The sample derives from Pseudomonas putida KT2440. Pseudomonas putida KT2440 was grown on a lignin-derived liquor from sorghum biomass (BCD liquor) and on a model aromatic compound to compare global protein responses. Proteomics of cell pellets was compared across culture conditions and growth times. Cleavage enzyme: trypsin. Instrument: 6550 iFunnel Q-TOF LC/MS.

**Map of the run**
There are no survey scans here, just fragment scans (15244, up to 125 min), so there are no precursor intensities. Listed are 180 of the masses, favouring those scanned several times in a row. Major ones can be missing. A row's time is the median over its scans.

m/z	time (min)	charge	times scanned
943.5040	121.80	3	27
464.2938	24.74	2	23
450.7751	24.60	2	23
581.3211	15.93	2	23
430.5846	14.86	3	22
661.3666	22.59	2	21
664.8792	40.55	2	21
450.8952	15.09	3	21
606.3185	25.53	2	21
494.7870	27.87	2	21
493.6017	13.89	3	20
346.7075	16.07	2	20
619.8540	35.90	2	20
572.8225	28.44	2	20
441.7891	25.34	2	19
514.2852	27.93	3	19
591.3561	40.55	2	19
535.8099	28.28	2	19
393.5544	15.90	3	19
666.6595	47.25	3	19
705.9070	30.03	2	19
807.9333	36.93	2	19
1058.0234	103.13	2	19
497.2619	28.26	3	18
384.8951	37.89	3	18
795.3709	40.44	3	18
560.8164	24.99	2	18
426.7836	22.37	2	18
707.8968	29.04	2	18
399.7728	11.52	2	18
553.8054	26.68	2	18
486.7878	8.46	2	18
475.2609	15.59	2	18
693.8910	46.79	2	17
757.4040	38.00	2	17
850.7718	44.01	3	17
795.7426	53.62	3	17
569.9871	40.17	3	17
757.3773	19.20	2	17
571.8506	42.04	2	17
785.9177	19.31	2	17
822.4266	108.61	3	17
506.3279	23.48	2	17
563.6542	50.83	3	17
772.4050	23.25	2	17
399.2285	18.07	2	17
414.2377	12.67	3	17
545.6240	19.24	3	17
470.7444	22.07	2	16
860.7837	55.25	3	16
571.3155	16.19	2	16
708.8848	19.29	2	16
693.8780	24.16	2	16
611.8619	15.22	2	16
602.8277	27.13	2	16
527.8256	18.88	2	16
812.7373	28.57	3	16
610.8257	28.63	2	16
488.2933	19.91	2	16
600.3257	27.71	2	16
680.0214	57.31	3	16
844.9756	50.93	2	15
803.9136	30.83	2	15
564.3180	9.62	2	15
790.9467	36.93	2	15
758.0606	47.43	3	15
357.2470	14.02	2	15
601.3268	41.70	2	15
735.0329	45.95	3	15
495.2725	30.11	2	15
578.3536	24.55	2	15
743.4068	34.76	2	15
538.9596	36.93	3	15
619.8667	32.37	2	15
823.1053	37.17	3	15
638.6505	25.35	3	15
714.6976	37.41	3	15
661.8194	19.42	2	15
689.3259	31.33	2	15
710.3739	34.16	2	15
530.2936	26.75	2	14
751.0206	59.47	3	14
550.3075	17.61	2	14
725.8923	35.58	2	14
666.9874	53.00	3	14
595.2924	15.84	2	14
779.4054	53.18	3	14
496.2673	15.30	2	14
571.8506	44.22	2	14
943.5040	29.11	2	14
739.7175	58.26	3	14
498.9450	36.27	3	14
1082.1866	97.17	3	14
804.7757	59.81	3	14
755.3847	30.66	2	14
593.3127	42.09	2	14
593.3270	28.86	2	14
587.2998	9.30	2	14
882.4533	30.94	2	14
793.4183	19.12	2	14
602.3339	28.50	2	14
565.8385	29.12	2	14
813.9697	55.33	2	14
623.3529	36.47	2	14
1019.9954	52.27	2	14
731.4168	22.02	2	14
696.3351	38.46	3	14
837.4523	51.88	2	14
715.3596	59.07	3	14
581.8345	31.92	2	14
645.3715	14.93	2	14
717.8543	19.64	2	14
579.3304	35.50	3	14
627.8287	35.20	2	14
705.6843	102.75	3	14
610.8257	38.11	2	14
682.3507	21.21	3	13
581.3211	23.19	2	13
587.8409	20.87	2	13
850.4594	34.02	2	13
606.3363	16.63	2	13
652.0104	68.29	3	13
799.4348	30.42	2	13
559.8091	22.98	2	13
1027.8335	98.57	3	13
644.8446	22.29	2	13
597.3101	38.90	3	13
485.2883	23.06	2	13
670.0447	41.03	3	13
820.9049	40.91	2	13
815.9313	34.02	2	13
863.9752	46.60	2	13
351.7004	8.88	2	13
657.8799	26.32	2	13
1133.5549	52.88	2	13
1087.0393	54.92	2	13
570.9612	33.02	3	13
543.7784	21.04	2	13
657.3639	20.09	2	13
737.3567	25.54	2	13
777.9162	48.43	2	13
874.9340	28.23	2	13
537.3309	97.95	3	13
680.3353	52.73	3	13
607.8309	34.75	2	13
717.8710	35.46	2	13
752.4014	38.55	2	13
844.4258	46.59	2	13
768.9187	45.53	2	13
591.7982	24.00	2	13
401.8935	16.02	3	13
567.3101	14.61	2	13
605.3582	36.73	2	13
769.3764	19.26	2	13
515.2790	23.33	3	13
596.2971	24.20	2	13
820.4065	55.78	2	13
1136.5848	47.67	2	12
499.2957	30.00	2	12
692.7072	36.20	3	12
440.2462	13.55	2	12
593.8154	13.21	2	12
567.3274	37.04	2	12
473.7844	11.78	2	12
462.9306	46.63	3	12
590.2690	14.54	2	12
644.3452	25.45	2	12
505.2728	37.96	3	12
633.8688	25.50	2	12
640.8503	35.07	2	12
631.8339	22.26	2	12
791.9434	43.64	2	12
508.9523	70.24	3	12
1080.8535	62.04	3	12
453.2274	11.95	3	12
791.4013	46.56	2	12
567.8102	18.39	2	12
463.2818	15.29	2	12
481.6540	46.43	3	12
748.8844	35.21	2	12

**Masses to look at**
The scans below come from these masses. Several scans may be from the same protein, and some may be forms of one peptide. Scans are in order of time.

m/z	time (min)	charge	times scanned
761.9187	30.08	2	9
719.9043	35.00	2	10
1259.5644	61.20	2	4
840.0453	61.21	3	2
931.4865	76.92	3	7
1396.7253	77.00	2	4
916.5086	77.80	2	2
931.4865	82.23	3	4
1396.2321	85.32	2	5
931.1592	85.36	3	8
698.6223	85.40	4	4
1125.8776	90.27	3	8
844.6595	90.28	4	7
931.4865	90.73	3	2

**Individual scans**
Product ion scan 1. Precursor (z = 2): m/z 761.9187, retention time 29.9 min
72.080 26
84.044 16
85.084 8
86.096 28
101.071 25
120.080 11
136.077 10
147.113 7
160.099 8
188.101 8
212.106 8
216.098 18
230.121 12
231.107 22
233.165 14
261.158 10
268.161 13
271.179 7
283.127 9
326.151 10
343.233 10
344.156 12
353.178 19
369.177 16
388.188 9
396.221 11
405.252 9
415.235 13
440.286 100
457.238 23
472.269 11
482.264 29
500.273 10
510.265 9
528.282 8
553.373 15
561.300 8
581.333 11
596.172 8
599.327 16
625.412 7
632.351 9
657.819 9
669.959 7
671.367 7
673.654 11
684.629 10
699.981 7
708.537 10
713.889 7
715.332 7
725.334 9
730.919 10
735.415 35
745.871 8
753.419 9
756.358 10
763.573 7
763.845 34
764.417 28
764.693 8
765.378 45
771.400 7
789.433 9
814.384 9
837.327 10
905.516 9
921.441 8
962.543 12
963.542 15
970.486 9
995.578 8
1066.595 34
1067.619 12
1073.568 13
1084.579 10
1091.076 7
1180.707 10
Top candidate: NTQLAEELALPPVK
Probability correct: 0.99
Protein: Iron-sulfur cluster assembly scaffold protein IscU (iscU, Q88PK7)
Assigned peaks: 147.113 (y1 +K), 343.233 (y3 +PV), 440.286 (y4 +P), 553.373 (y5 +L), 995.578 (y9), 1066.595 (y10 +A), 216.098 (b2 +NT), 344.156 (b3 +Q), 457.238 (b4 +L), 528.282 (b5 +A), 970.486 (b9), 326.151 (b3-H2O), 510.265 (b5-H2O), 188.101 (a2), 753.419 (p-NH3++), 72.080 (Imm-V), 84.044 (Imm-E-H2O), 86.096 (Imm-L/I), 101.071 (Imm-Q)

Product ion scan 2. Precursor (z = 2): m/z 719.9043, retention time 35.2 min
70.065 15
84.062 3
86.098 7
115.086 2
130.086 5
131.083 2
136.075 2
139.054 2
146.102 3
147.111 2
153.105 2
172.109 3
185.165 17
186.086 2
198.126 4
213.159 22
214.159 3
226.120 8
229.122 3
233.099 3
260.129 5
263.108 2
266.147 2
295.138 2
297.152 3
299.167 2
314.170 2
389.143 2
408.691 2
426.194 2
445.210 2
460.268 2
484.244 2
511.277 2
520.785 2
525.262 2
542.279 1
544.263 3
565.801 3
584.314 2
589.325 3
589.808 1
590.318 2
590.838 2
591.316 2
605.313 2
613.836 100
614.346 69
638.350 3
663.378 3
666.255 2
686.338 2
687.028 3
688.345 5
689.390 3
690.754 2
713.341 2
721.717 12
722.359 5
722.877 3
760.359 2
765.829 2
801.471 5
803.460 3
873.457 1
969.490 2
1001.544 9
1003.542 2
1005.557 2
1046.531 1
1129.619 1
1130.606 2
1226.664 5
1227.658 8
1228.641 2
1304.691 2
Top candidate: IVPQAELVEEALK
Probability correct: 0.98
Protein: enoyl-CoA hydratase (PP_2217, Q88KS2)
Assigned peaks: 147.111 (y1 +K), 460.268 (y4 +EAL), 589.325 (y5 +E), 801.471 (y7 +LV), 1001.544 (y9 +AE), 1129.619 (y10 +Q), 1226.664 (y11 +P), 613.836 (y11++), 663.378 (y12++ +V), 213.159 (b2 +IV), 638.350 (b6), 130.086 (y1-NH3), 605.313 (y11-NH3++), 185.165 (a2), 198.126 (internal PQ-CO), 226.120 (internal PQ), 314.170 (internal AEL), 70.065 (Imm-P), 86.098 (Imm-L/I)

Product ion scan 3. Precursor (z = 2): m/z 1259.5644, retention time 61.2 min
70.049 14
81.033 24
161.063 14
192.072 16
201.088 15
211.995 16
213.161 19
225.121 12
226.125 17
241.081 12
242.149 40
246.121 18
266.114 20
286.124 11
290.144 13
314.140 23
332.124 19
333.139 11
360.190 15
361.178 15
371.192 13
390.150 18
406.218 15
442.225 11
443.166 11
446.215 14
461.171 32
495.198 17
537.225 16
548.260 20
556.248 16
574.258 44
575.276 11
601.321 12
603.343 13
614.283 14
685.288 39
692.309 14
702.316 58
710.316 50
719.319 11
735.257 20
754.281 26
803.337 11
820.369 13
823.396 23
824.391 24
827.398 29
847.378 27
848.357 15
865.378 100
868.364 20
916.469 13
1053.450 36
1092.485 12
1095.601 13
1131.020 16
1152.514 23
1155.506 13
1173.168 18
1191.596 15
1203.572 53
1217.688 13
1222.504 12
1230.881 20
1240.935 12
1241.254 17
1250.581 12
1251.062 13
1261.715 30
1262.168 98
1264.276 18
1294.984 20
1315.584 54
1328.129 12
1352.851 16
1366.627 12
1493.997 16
Top candidate: EMAELQYPQIYVDDLFSDADR
Probability correct: 0.99
Protein: enoyl-CoA hydratase (PP_2217, Q88KS2)
Assigned peaks: 290.144 (y2 +DR), 361.178 (y3 +A), 710.316 (y6 +FSD), 823.396 (y7 +L), 1053.450 (y9 +DD), 1152.514 (y10 +V), 1315.584 (y11 +Y), 827.398 (y14++ +PQI), 332.124 (b3 +EMA), 461.171 (b4 +E), 574.258 (b5 +L), 702.316 (b6 +Q), 865.378 (b7 +Y), 1203.572 (b10 +PQI), 1366.627 (b11 +Y), 692.309 (y6-H2O), 443.166 (b4-H2O), 556.248 (b5-H2O), 685.288 (b6-NH3), 847.378 (b7-H2O), 848.357 (b7-NH3), 1250.581 (p-H2O++), 1251.062 (p-NH3++), 201.088 (internal AE), 242.149 (internal LQ), 371.192 (internal ELQ)

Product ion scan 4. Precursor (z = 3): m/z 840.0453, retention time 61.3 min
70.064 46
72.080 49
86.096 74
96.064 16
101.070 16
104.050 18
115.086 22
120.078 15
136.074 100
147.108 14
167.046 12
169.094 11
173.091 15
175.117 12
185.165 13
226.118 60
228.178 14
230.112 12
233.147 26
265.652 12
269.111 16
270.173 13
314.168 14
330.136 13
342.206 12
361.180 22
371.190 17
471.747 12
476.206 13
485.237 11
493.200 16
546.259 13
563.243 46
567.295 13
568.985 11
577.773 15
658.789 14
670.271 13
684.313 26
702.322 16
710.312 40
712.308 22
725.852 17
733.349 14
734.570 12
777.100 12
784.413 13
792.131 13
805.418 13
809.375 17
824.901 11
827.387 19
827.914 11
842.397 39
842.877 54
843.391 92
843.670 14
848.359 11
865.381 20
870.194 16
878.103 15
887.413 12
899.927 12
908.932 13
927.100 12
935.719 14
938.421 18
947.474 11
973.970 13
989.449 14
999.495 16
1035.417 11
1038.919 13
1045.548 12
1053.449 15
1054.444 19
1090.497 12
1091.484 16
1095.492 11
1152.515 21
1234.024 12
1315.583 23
The same neutral mass as scan 3, at another charge and at about the same time. Recurring here: that scan's b6, b7, y3, y6, y9, y10, y11 and y14++.
Top candidate: EMAELQYPQIYVDDLFSDADR
Probability correct: 0.99
Protein: enoyl-CoA hydratase (PP_2217, Q88KS2)
Assigned peaks: 175.117 (y1 +R), 361.180 (y3 +AD), 476.206 (y4 +D), 563.243 (y5 +S), 710.312 (y6 +F), 938.421 (y8 +DL), 1053.449 (y9 +D), 1152.515 (y10 +V), 1315.583 (y11 +Y), 827.387 (y14++ +PQI), 908.932 (y15++ +Y), 702.322 (b6), 865.381 (b7 +Y), 1090.497 (b9 +PQ), 1035.417 (y9-H2O), 899.927 (y15-H2O++), 684.313 (b6-H2O), 848.359 (b7-NH3), 371.190 (internal ELQ), 70.064 (Imm-P), 72.080 (Imm-V), 86.096 (Imm-L/I), 101.070 (Imm-Q), 120.078 (Imm-F), 136.074 (Imm-Y), 1054.444 (y9 isotope)

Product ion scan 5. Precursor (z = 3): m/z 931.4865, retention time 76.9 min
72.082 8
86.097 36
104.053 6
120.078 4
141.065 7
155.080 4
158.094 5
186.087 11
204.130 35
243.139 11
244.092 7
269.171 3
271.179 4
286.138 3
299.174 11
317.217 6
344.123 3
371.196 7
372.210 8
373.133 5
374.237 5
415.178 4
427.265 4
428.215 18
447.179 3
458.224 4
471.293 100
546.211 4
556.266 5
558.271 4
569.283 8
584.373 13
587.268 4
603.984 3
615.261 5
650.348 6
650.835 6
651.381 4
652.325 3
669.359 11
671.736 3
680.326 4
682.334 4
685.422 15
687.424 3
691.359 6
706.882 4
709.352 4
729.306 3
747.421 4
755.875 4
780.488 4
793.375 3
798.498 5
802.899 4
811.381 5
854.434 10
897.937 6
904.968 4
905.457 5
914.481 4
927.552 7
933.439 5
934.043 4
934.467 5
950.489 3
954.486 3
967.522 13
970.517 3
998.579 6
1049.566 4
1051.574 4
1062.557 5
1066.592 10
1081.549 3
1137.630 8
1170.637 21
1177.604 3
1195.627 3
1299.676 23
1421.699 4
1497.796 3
Top candidate: NALEQLGQIVADQLEN[Deamidated]GAEITLPGIGK
Probability correct: 0.98
Protein: DNA-binding protein HU, form N (hupN, Q88P78)
Assigned peaks: 317.217 (y3 +IGK), 374.237 (y4 +G), 471.293 (y5 +P), 584.373 (y6 +L), 685.422 (y7 +T), 798.498 (y8 +I), 927.552 (y9 +E), 998.579 (y10 +A), 1170.637 (y12 +N[Deamidated]G), 1299.676 (y13 +E), 650.348 (y13++), 706.882 (y14++ +L), 1062.557 (y21++), 186.087 (b2 +NA), 299.174 (b3 +L), 428.215 (b4 +E), 556.266 (b5 +Q), 669.359 (b6 +L), 854.434 (b8 +GQ), 967.522 (b9 +I), 1066.592 (b10 +V), 1137.630 (b11 +A), 780.488 (y8-H2O), 904.968 (y18-NH3++), 652.325 (b6-NH3), 709.352 (b7-NH3), 950.489 (b9-NH3), 1049.566 (b10-NH3), 158.094 (a2), 271.179 (a3), 155.080 (internal PG), 244.092 (internal DQ), 286.138 (internal VAD), 373.133 (internal EN[Deamidated]GA), 72.082 (Imm-V), 86.097 (Imm-L/I)

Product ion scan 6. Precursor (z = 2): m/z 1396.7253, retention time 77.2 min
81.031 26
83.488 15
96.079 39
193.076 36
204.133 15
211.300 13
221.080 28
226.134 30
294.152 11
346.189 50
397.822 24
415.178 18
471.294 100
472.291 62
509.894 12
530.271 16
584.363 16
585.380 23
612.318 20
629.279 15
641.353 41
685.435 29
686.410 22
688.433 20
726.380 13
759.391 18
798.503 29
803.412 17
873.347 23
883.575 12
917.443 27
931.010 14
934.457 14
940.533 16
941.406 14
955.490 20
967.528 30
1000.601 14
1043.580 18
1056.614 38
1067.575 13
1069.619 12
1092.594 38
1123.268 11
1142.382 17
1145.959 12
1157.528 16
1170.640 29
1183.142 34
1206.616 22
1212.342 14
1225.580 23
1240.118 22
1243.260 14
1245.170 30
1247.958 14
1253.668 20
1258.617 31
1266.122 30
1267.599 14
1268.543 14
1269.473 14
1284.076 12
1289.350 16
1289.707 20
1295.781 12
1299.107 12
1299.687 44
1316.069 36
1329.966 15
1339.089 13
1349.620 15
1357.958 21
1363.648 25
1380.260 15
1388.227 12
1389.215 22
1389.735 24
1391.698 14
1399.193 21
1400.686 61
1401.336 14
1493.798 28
Top candidate: NALEQLGQIVADQLEN[Deamidated]GAEITLPGIGK
Probability correct: 0.30
Other candidates: other (0.70)
Protein: DNA-binding protein HU, form N (hupN, Q88P78), if the peptide is right
Assigned peaks: 204.133 (y2 +GK), 471.294 (y5 +PGI), 685.435 (y7 +TL), 798.503 (y8 +I), 1170.640 (y12), 1299.687 (y13 +E), 1183.142 (y23++), 726.380 (b7), 967.528 (b9 +QI), 1493.798 (b14), 1388.227 (p-NH3++)

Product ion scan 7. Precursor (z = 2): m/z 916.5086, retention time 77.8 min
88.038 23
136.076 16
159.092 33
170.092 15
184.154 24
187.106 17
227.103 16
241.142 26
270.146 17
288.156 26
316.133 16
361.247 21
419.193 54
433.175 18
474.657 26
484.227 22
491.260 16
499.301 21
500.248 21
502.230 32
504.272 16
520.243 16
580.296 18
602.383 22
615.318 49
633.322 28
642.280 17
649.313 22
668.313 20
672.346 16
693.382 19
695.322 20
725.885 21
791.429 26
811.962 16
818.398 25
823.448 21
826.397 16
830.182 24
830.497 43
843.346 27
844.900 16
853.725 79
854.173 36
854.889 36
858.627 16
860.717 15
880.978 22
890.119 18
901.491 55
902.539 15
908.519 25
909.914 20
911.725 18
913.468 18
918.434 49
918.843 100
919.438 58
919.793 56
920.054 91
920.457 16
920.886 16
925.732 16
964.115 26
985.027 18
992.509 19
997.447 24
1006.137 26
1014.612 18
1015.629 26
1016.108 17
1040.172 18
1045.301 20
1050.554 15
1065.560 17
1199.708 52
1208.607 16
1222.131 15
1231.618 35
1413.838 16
Top candidate: SVTMTLGQLAEVLGATLK
Probability correct: 0.99
Protein: UDP-3-O-acylglucosamine N-acyltransferase (lpxD, Q88MH0)
Assigned peaks: 361.247 (y3 +TLK), 602.383 (y6 +LGA), 830.497 (y8 +EV), 1014.612 (y10 +LA), 1199.708 (y12 +GQ), 1413.838 (y14 +TL), 823.448 (y16++ +TM), 187.106 (b2 +SV), 288.156 (b3 +T), 419.193 (b4 +M), 520.243 (b5 +T), 633.322 (b6 +L), 818.398 (b8 +GQ), 499.301 (y10-NH3++), 270.146 (b3-H2O), 502.230 (b5-H2O), 615.318 (b6-H2O), 672.346 (b7-H2O), 913.468 (b9-H2O)

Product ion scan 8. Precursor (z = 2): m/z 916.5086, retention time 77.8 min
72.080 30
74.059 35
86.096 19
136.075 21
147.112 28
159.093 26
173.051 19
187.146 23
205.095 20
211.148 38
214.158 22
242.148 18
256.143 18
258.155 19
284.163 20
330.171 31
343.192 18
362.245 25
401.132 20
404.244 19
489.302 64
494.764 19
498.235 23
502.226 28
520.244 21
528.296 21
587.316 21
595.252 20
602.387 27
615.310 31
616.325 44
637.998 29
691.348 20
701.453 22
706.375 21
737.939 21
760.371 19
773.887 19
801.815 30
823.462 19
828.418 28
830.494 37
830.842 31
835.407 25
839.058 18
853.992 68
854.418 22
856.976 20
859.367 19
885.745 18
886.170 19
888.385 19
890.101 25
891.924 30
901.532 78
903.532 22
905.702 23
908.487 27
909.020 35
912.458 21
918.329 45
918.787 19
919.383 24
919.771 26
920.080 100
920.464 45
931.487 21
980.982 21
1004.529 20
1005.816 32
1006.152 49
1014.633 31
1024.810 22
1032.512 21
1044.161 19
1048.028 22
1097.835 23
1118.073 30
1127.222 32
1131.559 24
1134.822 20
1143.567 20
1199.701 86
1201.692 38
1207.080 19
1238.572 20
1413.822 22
The same precursor as scan 7 and at about the same time. Shared peaks include scan 7's b5, y6, y8, y12, y14 and y16++.
Top candidate: SVTMTLGQLAEVLGATLK
Probability correct: 0.99
Protein: UDP-3-O-acylglucosamine N-acyltransferase (lpxD, Q88MH0)
Assigned peaks: 147.112 (y1 +K), 489.302 (y5), 602.387 (y6 +L), 701.453 (y7 +V), 830.494 (y8 +E), 901.532 (y9 +A), 1199.701 (y12 +GQL), 1413.822 (y14 +TL), 823.462 (y16++ +TM), 520.244 (b5), 931.487 (b9), 1131.559 (b11 +AE), 502.226 (b5-H2O), 615.310 (b6-H2O), 242.148 (internal LGA), 72.080 (Imm-V), 74.059 (Imm-T), 86.096 (Imm-L/I)

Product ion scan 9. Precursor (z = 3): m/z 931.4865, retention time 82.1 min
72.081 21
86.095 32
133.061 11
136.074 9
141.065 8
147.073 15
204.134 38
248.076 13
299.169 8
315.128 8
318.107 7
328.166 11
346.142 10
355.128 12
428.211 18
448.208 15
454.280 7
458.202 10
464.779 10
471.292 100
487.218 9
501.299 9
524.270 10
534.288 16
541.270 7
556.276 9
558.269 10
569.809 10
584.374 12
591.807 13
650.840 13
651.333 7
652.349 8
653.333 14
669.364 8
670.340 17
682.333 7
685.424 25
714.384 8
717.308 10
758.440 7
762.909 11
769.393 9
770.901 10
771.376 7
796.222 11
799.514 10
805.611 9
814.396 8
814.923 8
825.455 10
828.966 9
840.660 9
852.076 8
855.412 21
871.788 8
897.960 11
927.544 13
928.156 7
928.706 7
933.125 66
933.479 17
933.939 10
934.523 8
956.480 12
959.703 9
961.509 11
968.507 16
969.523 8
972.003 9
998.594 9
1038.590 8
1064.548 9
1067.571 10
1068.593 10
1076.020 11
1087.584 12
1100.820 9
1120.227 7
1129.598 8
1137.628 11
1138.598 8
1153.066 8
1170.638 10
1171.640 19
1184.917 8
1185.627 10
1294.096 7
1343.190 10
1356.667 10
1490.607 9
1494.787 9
Same precursor as scan 5, but 5 min later. A modification may sit on another residue here, which would move the fragments between the two sites. Shared peaks include that scan's b4, b5, b6, y5, y6, y7, y9 and y10.
Top candidate: NALEQLGQ[Deamidated]IVADQLENGAEITLPGIGK
Probability correct: 0.65
Other candidates: NALEQ[Deamidated]LGQIVADQLENGAEITLPGIGK (0.20); N[Deamidated]ALEQLGQIVADQLENGAEITLPGIGK (0.05)
The fragments leave the site open.
Protein: DNA-binding protein HU, form N (hupN, Q88P78)
Assigned peaks, taking the likeliest candidate: 204.134 (y2 +GK), 471.292 (y5 +PGI), 584.374 (y6 +L), 685.424 (y7 +T), 927.544 (y9 +EI), 998.594 (y10 +A), 969.523 (y19++), 299.169 (b3 +NAL), 428.211 (b4 +E), 556.276 (b5 +Q), 669.364 (b6 +L), 855.412 (b8 +GQ[Deamidated]), 968.507 (b9 +I), 1067.571 (b10 +V), 1138.598 (b11 +A), 1494.787 (b14 +DQL), 1038.590 (y11-NH3), 315.128 (internal ADQ), 72.081 (Imm-V), 86.095 (Imm-L/I)

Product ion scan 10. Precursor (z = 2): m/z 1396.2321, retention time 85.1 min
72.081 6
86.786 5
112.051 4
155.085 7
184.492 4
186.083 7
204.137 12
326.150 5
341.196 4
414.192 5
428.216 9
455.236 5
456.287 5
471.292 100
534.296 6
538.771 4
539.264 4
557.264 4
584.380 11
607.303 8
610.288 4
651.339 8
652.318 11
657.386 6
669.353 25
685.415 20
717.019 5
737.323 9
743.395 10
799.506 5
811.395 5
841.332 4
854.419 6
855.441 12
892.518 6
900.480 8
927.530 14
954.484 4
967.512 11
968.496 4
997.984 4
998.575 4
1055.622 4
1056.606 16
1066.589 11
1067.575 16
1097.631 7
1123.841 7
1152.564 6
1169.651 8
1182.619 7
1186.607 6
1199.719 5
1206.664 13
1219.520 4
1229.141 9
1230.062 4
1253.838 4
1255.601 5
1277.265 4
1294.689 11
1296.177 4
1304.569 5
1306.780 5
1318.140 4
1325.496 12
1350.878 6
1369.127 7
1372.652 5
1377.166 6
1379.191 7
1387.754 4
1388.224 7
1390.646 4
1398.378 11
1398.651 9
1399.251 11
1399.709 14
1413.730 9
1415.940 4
Relative to scan 5, this peptide measures about 0.99 Da lighter. Recurring here: that scan's b4, b6, b9, b10, y5, y6, y7 and y10. Moved by the same mass: that scan's y12 to 1169.651.
Top candidate: NALEQLGQIVADQLENGAEITLPGIGK
Probability correct: 0.90
Protein: DNA-binding protein HU, form N (hupN, Q88P78)
Assigned peaks: 204.137 (y2 +GK), 471.292 (y5 +PGI), 584.380 (y6 +L), 685.415 (y7 +T), 998.575 (y10 +AEI), 1055.622 (y11 +G), 1169.651 (y12 +N), 1182.619 (y23++), 428.216 (b4), 669.353 (b6 +QL), 967.512 (b9 +GQI), 1066.589 (b10 +V), 1294.689 (y25-H2O++), 651.339 (b6-H2O), 652.318 (b6-NH3), 1387.754 (p-NH3++), 72.081 (Imm-V)

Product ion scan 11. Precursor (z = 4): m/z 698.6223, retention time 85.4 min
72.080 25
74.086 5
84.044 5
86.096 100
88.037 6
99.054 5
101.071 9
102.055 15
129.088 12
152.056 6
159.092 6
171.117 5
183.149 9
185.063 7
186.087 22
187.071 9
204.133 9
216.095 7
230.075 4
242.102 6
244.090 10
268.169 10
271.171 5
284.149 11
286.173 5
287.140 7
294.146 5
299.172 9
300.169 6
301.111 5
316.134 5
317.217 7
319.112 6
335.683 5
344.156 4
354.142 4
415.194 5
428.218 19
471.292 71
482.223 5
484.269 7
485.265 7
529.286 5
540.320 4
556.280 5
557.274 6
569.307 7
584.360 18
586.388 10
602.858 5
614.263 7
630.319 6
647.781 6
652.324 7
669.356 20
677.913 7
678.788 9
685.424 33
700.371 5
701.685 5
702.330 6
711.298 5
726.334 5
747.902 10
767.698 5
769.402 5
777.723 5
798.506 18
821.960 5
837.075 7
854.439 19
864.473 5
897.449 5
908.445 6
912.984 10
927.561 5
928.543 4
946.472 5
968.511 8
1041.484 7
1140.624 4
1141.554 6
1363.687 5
The same neutral mass as scan 10, at another charge and at about the same time. Shared peaks include scan 10's b4, b6, y2, y5 and y7.
Top candidate: NALEQLGQIVADQLENGAEITLPGIGK
Probability correct: 0.99
Protein: DNA-binding protein HU, form N (hupN, Q88P78)
Assigned peaks: 204.133 (y2 +GK), 317.217 (y3 +I), 471.292 (y5 +PG), 685.424 (y7 +TL), 798.506 (y8 +I), 927.561 (y9 +E), 912.984 (y18++), 186.087 (b2 +NA), 299.172 (b3 +L), 428.218 (b4 +E), 556.280 (b5 +Q), 669.356 (b6 +L), 854.439 (b8 +GQ), 652.324 (b6-NH3), 1363.687 (b13-NH3), 187.071 (internal AD), 244.090 (internal DQ), 72.080 (Imm-V), 84.044 (Imm-E-H2O), 86.096 (Imm-L/I), 101.071 (Imm-Q), 102.055 (Imm-E)

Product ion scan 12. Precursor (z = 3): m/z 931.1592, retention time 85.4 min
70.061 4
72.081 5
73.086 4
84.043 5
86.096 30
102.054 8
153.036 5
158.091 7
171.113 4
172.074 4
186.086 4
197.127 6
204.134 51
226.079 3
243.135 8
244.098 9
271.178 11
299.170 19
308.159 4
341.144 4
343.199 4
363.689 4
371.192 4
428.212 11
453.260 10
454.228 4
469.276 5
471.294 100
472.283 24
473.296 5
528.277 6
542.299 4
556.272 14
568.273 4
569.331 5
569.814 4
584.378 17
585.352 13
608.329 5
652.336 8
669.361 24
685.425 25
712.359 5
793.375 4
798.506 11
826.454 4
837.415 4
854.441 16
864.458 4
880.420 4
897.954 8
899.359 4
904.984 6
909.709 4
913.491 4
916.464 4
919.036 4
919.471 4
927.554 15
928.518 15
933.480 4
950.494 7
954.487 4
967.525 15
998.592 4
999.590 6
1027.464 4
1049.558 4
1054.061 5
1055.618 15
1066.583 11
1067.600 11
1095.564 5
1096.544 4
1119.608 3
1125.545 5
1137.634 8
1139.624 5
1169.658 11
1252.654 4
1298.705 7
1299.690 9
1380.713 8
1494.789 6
The same neutral mass as scan 11, in a different charge state and at about the same time. The peaks in common include scan 11's b5, b6, b8, y2, y5, y7, y8 and y9.
Top candidate: NALEQLGQIVADQLENGAEITLPGIGK
Probability correct: 0.99
Protein: DNA-binding protein HU, form N (hupN, Q88P78)
Assigned peaks: 204.134 (y2 +GK), 471.294 (y5 +PGI), 584.378 (y6 +L), 685.425 (y7 +T), 798.506 (y8 +I), 927.554 (y9 +E), 998.592 (y10 +A), 1055.618 (y11 +G), 1169.658 (y12 +N), 1298.705 (y13 +E), 186.086 (b2 +NA), 299.170 (b3 +L), 428.212 (b4 +E), 556.272 (b5 +Q), 669.361 (b6 +L), 854.441 (b8 +GQ), 967.525 (b9 +I), 1066.583 (b10 +V), 1137.634 (b11 +A), 1252.654 (b12 +D), 1380.713 (b13 +Q), 652.336 (b6-NH3), 837.415 (b8-NH3), 950.494 (b9-NH3), 1049.558 (b10-NH3), 1119.608 (b11-H2O), 158.091 (a2), 271.178 (a3), 528.277 (a5), 171.113 (internal LG), 243.135 (internal LE), 371.192 (internal LEQ), 72.081 (Imm-V), 86.096 (Imm-L/I), 102.054 (Imm-E)

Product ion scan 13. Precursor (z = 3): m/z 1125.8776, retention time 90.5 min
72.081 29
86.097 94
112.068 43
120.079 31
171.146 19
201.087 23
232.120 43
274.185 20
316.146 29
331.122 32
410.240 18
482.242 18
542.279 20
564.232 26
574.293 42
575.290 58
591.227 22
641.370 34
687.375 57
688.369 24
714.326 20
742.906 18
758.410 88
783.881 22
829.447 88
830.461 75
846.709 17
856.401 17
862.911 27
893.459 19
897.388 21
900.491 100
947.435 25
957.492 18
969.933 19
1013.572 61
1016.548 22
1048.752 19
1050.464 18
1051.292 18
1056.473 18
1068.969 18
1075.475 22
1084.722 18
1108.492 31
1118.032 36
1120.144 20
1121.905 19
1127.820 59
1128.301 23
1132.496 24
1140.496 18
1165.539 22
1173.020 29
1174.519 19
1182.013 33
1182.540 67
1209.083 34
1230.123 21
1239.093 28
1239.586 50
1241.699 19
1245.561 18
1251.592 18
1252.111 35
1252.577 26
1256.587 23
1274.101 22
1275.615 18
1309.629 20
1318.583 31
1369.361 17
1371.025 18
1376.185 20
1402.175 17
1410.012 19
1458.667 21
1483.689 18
Top candidate: VSIDQSLMSTDEDDKEVLEDLIAAALNDAVR
Probability correct: 0.90
Protein: Nucleoid-associated protein PP_4268 (PP_4268, Q88F31)
Assigned peaks: 274.185 (y2 +VR), 574.293 (y5 +NDA), 687.375 (y6 +L), 758.410 (y7 +A), 829.447 (y8 +A), 900.491 (y9 +A), 1013.572 (y10 +I), 1241.699 (y12 +DL), 1251.592 (y23++), 897.388 (b16++), 1274.101 (b23++), 1309.629 (b24++ +A), 1173.020 (b21-H2O++), 331.122 (internal DQS), 72.081 (Imm-V), 86.097 (Imm-L/I)

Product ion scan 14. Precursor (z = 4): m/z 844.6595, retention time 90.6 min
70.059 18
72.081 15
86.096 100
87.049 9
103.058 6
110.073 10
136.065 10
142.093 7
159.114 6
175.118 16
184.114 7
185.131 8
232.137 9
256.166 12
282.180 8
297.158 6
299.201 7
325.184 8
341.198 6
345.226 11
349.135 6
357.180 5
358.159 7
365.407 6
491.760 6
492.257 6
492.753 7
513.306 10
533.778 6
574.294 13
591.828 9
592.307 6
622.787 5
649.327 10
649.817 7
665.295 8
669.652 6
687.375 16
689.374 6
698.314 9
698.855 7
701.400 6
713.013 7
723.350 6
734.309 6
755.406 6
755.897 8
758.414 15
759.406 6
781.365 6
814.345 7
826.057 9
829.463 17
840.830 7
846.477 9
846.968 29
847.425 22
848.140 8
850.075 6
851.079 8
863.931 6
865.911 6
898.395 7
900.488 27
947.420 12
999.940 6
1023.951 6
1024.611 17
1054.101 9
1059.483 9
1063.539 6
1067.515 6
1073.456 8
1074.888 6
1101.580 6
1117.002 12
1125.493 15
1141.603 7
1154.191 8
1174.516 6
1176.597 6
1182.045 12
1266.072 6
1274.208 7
Same neutral mass as scan 13, in a different charge state and at about the same time. Shared peaks include that scan's y5, y6, y7 and y9.
Top candidate: VSIDQSLMSTDEDDKEVLEDLIAAALNDAVR
Probability correct: 0.90
Protein: Nucleoid-associated protein PP_4268 (PP_4268, Q88F31)
Assigned peaks: 175.118 (y1 +R), 345.226 (y3 +AV), 574.294 (y5 +ND), 687.375 (y6 +L), 758.414 (y7 +A), 900.488 (y9 +AA), 1125.493 (b20++), 1182.045 (b21++ +L), 282.180 (b3-H2O), 1059.483 (b19-NH3++), 1117.002 (b20-NH3++), 159.114 (a2), 256.166 (internal IAA), 358.159 (internal LED), 72.081 (Imm-V), 86.096 (Imm-L/I)

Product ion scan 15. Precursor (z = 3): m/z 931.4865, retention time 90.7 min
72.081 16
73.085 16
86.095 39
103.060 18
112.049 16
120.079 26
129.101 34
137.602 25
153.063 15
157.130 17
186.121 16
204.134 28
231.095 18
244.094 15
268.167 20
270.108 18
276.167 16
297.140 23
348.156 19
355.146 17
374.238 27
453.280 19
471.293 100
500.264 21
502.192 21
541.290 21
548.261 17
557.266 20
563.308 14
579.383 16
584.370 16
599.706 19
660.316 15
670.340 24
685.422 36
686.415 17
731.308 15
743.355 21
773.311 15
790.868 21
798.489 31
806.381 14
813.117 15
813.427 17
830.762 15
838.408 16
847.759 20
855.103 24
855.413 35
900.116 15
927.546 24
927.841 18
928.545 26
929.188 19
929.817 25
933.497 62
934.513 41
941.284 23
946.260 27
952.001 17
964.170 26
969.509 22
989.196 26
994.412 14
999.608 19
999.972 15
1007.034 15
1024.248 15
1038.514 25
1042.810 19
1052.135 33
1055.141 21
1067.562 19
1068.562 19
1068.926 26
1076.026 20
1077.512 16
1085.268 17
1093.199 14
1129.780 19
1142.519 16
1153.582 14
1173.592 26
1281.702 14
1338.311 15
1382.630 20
Same precursor as scan 5, but 14 min later. A modification may sit on another residue here, which would move the fragments between the two sites. Shared peaks include that scan's y4, y5, y6, y7 and y9.
Top candidate: N[Deamidated]ALEQLGQIVADQLENGAEITLPGIGK
Probability correct: 0.75
Other candidates: NALEQ[Deamidated]LGQIVADQLENGAEITLPGIGK (0.10); other (0.15)
The fragments leave the site open.
Protein: DNA-binding protein HU, form N (hupN, Q88P78)
Assigned peaks, taking the likeliest candidate: 204.134 (y2 +GK), 374.238 (y4 +GI), 471.293 (y5 +P), 584.370 (y6 +L), 685.422 (y7 +T), 927.546 (y9 +EI), 557.266 (b5), 670.340 (b6 +L), 855.413 (b8 +GQ), 1067.562 (b10 +IV), 129.101 (y1-H2O), 186.121 (y2-H2O), 838.408 (b8-NH3), 72.081 (Imm-V), 86.095 (Imm-L/I), 928.545 (y9 isotope), 1068.562 (b10 isotope)

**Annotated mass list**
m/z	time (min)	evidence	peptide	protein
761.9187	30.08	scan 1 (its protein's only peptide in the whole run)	NTQLAEELALPPVK	iscU (rests on one peptide)
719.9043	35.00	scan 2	IVPQAELVEEALK	enoyl-CoA hydratase (Q88KS2)
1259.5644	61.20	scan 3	EMAELQYPQIYVDDLFSDADR	enoyl-CoA hydratase (Q88KS2)
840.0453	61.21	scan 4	EMAELQYPQIYVDDLFSDADR	enoyl-CoA hydratase (Q88KS2)
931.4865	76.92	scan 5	NALEQLGQIVADQLEN[Deamidated]GAEITLPGIGK	hupN
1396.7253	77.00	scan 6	NALEQLGQIVADQLEN[Deamidated]GAEITLPGIGK (only a guess)	hupN, if the peptide is right
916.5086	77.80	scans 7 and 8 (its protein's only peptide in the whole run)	SVTMTLGQLAEVLGATLK	lpxD (rests on one peptide)
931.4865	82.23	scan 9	NALEQLGQ[Deamidated]IVADQLENGAEITLPGIGK (site uncertain)	hupN
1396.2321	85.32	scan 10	NALEQLGQIVADQLENGAEITLPGIGK	hupN
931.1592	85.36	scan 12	NALEQLGQIVADQLENGAEITLPGIGK	hupN
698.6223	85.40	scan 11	NALEQLGQIVADQLENGAEITLPGIGK	hupN
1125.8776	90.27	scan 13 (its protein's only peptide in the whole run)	VSIDQSLMSTDEDDKEVLEDLIAAALNDAVR	PP_4268 (rests on one peptide)
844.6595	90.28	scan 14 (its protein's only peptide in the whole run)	VSIDQSLMSTDEDDKEVLEDLIAAALNDAVR	PP_4268 (rests on one peptide)
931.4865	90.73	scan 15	N[Deamidated]ALEQLGQIVADQLENGAEITLPGIGK (site uncertain)	hupN

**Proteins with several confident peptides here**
- Scans 2, 3 and 4: 2 peptides of enoyl-CoA hydratase (PP_2217, Q88KS2). These scans cover residues 69-89 and 179-191 of its 257 residues.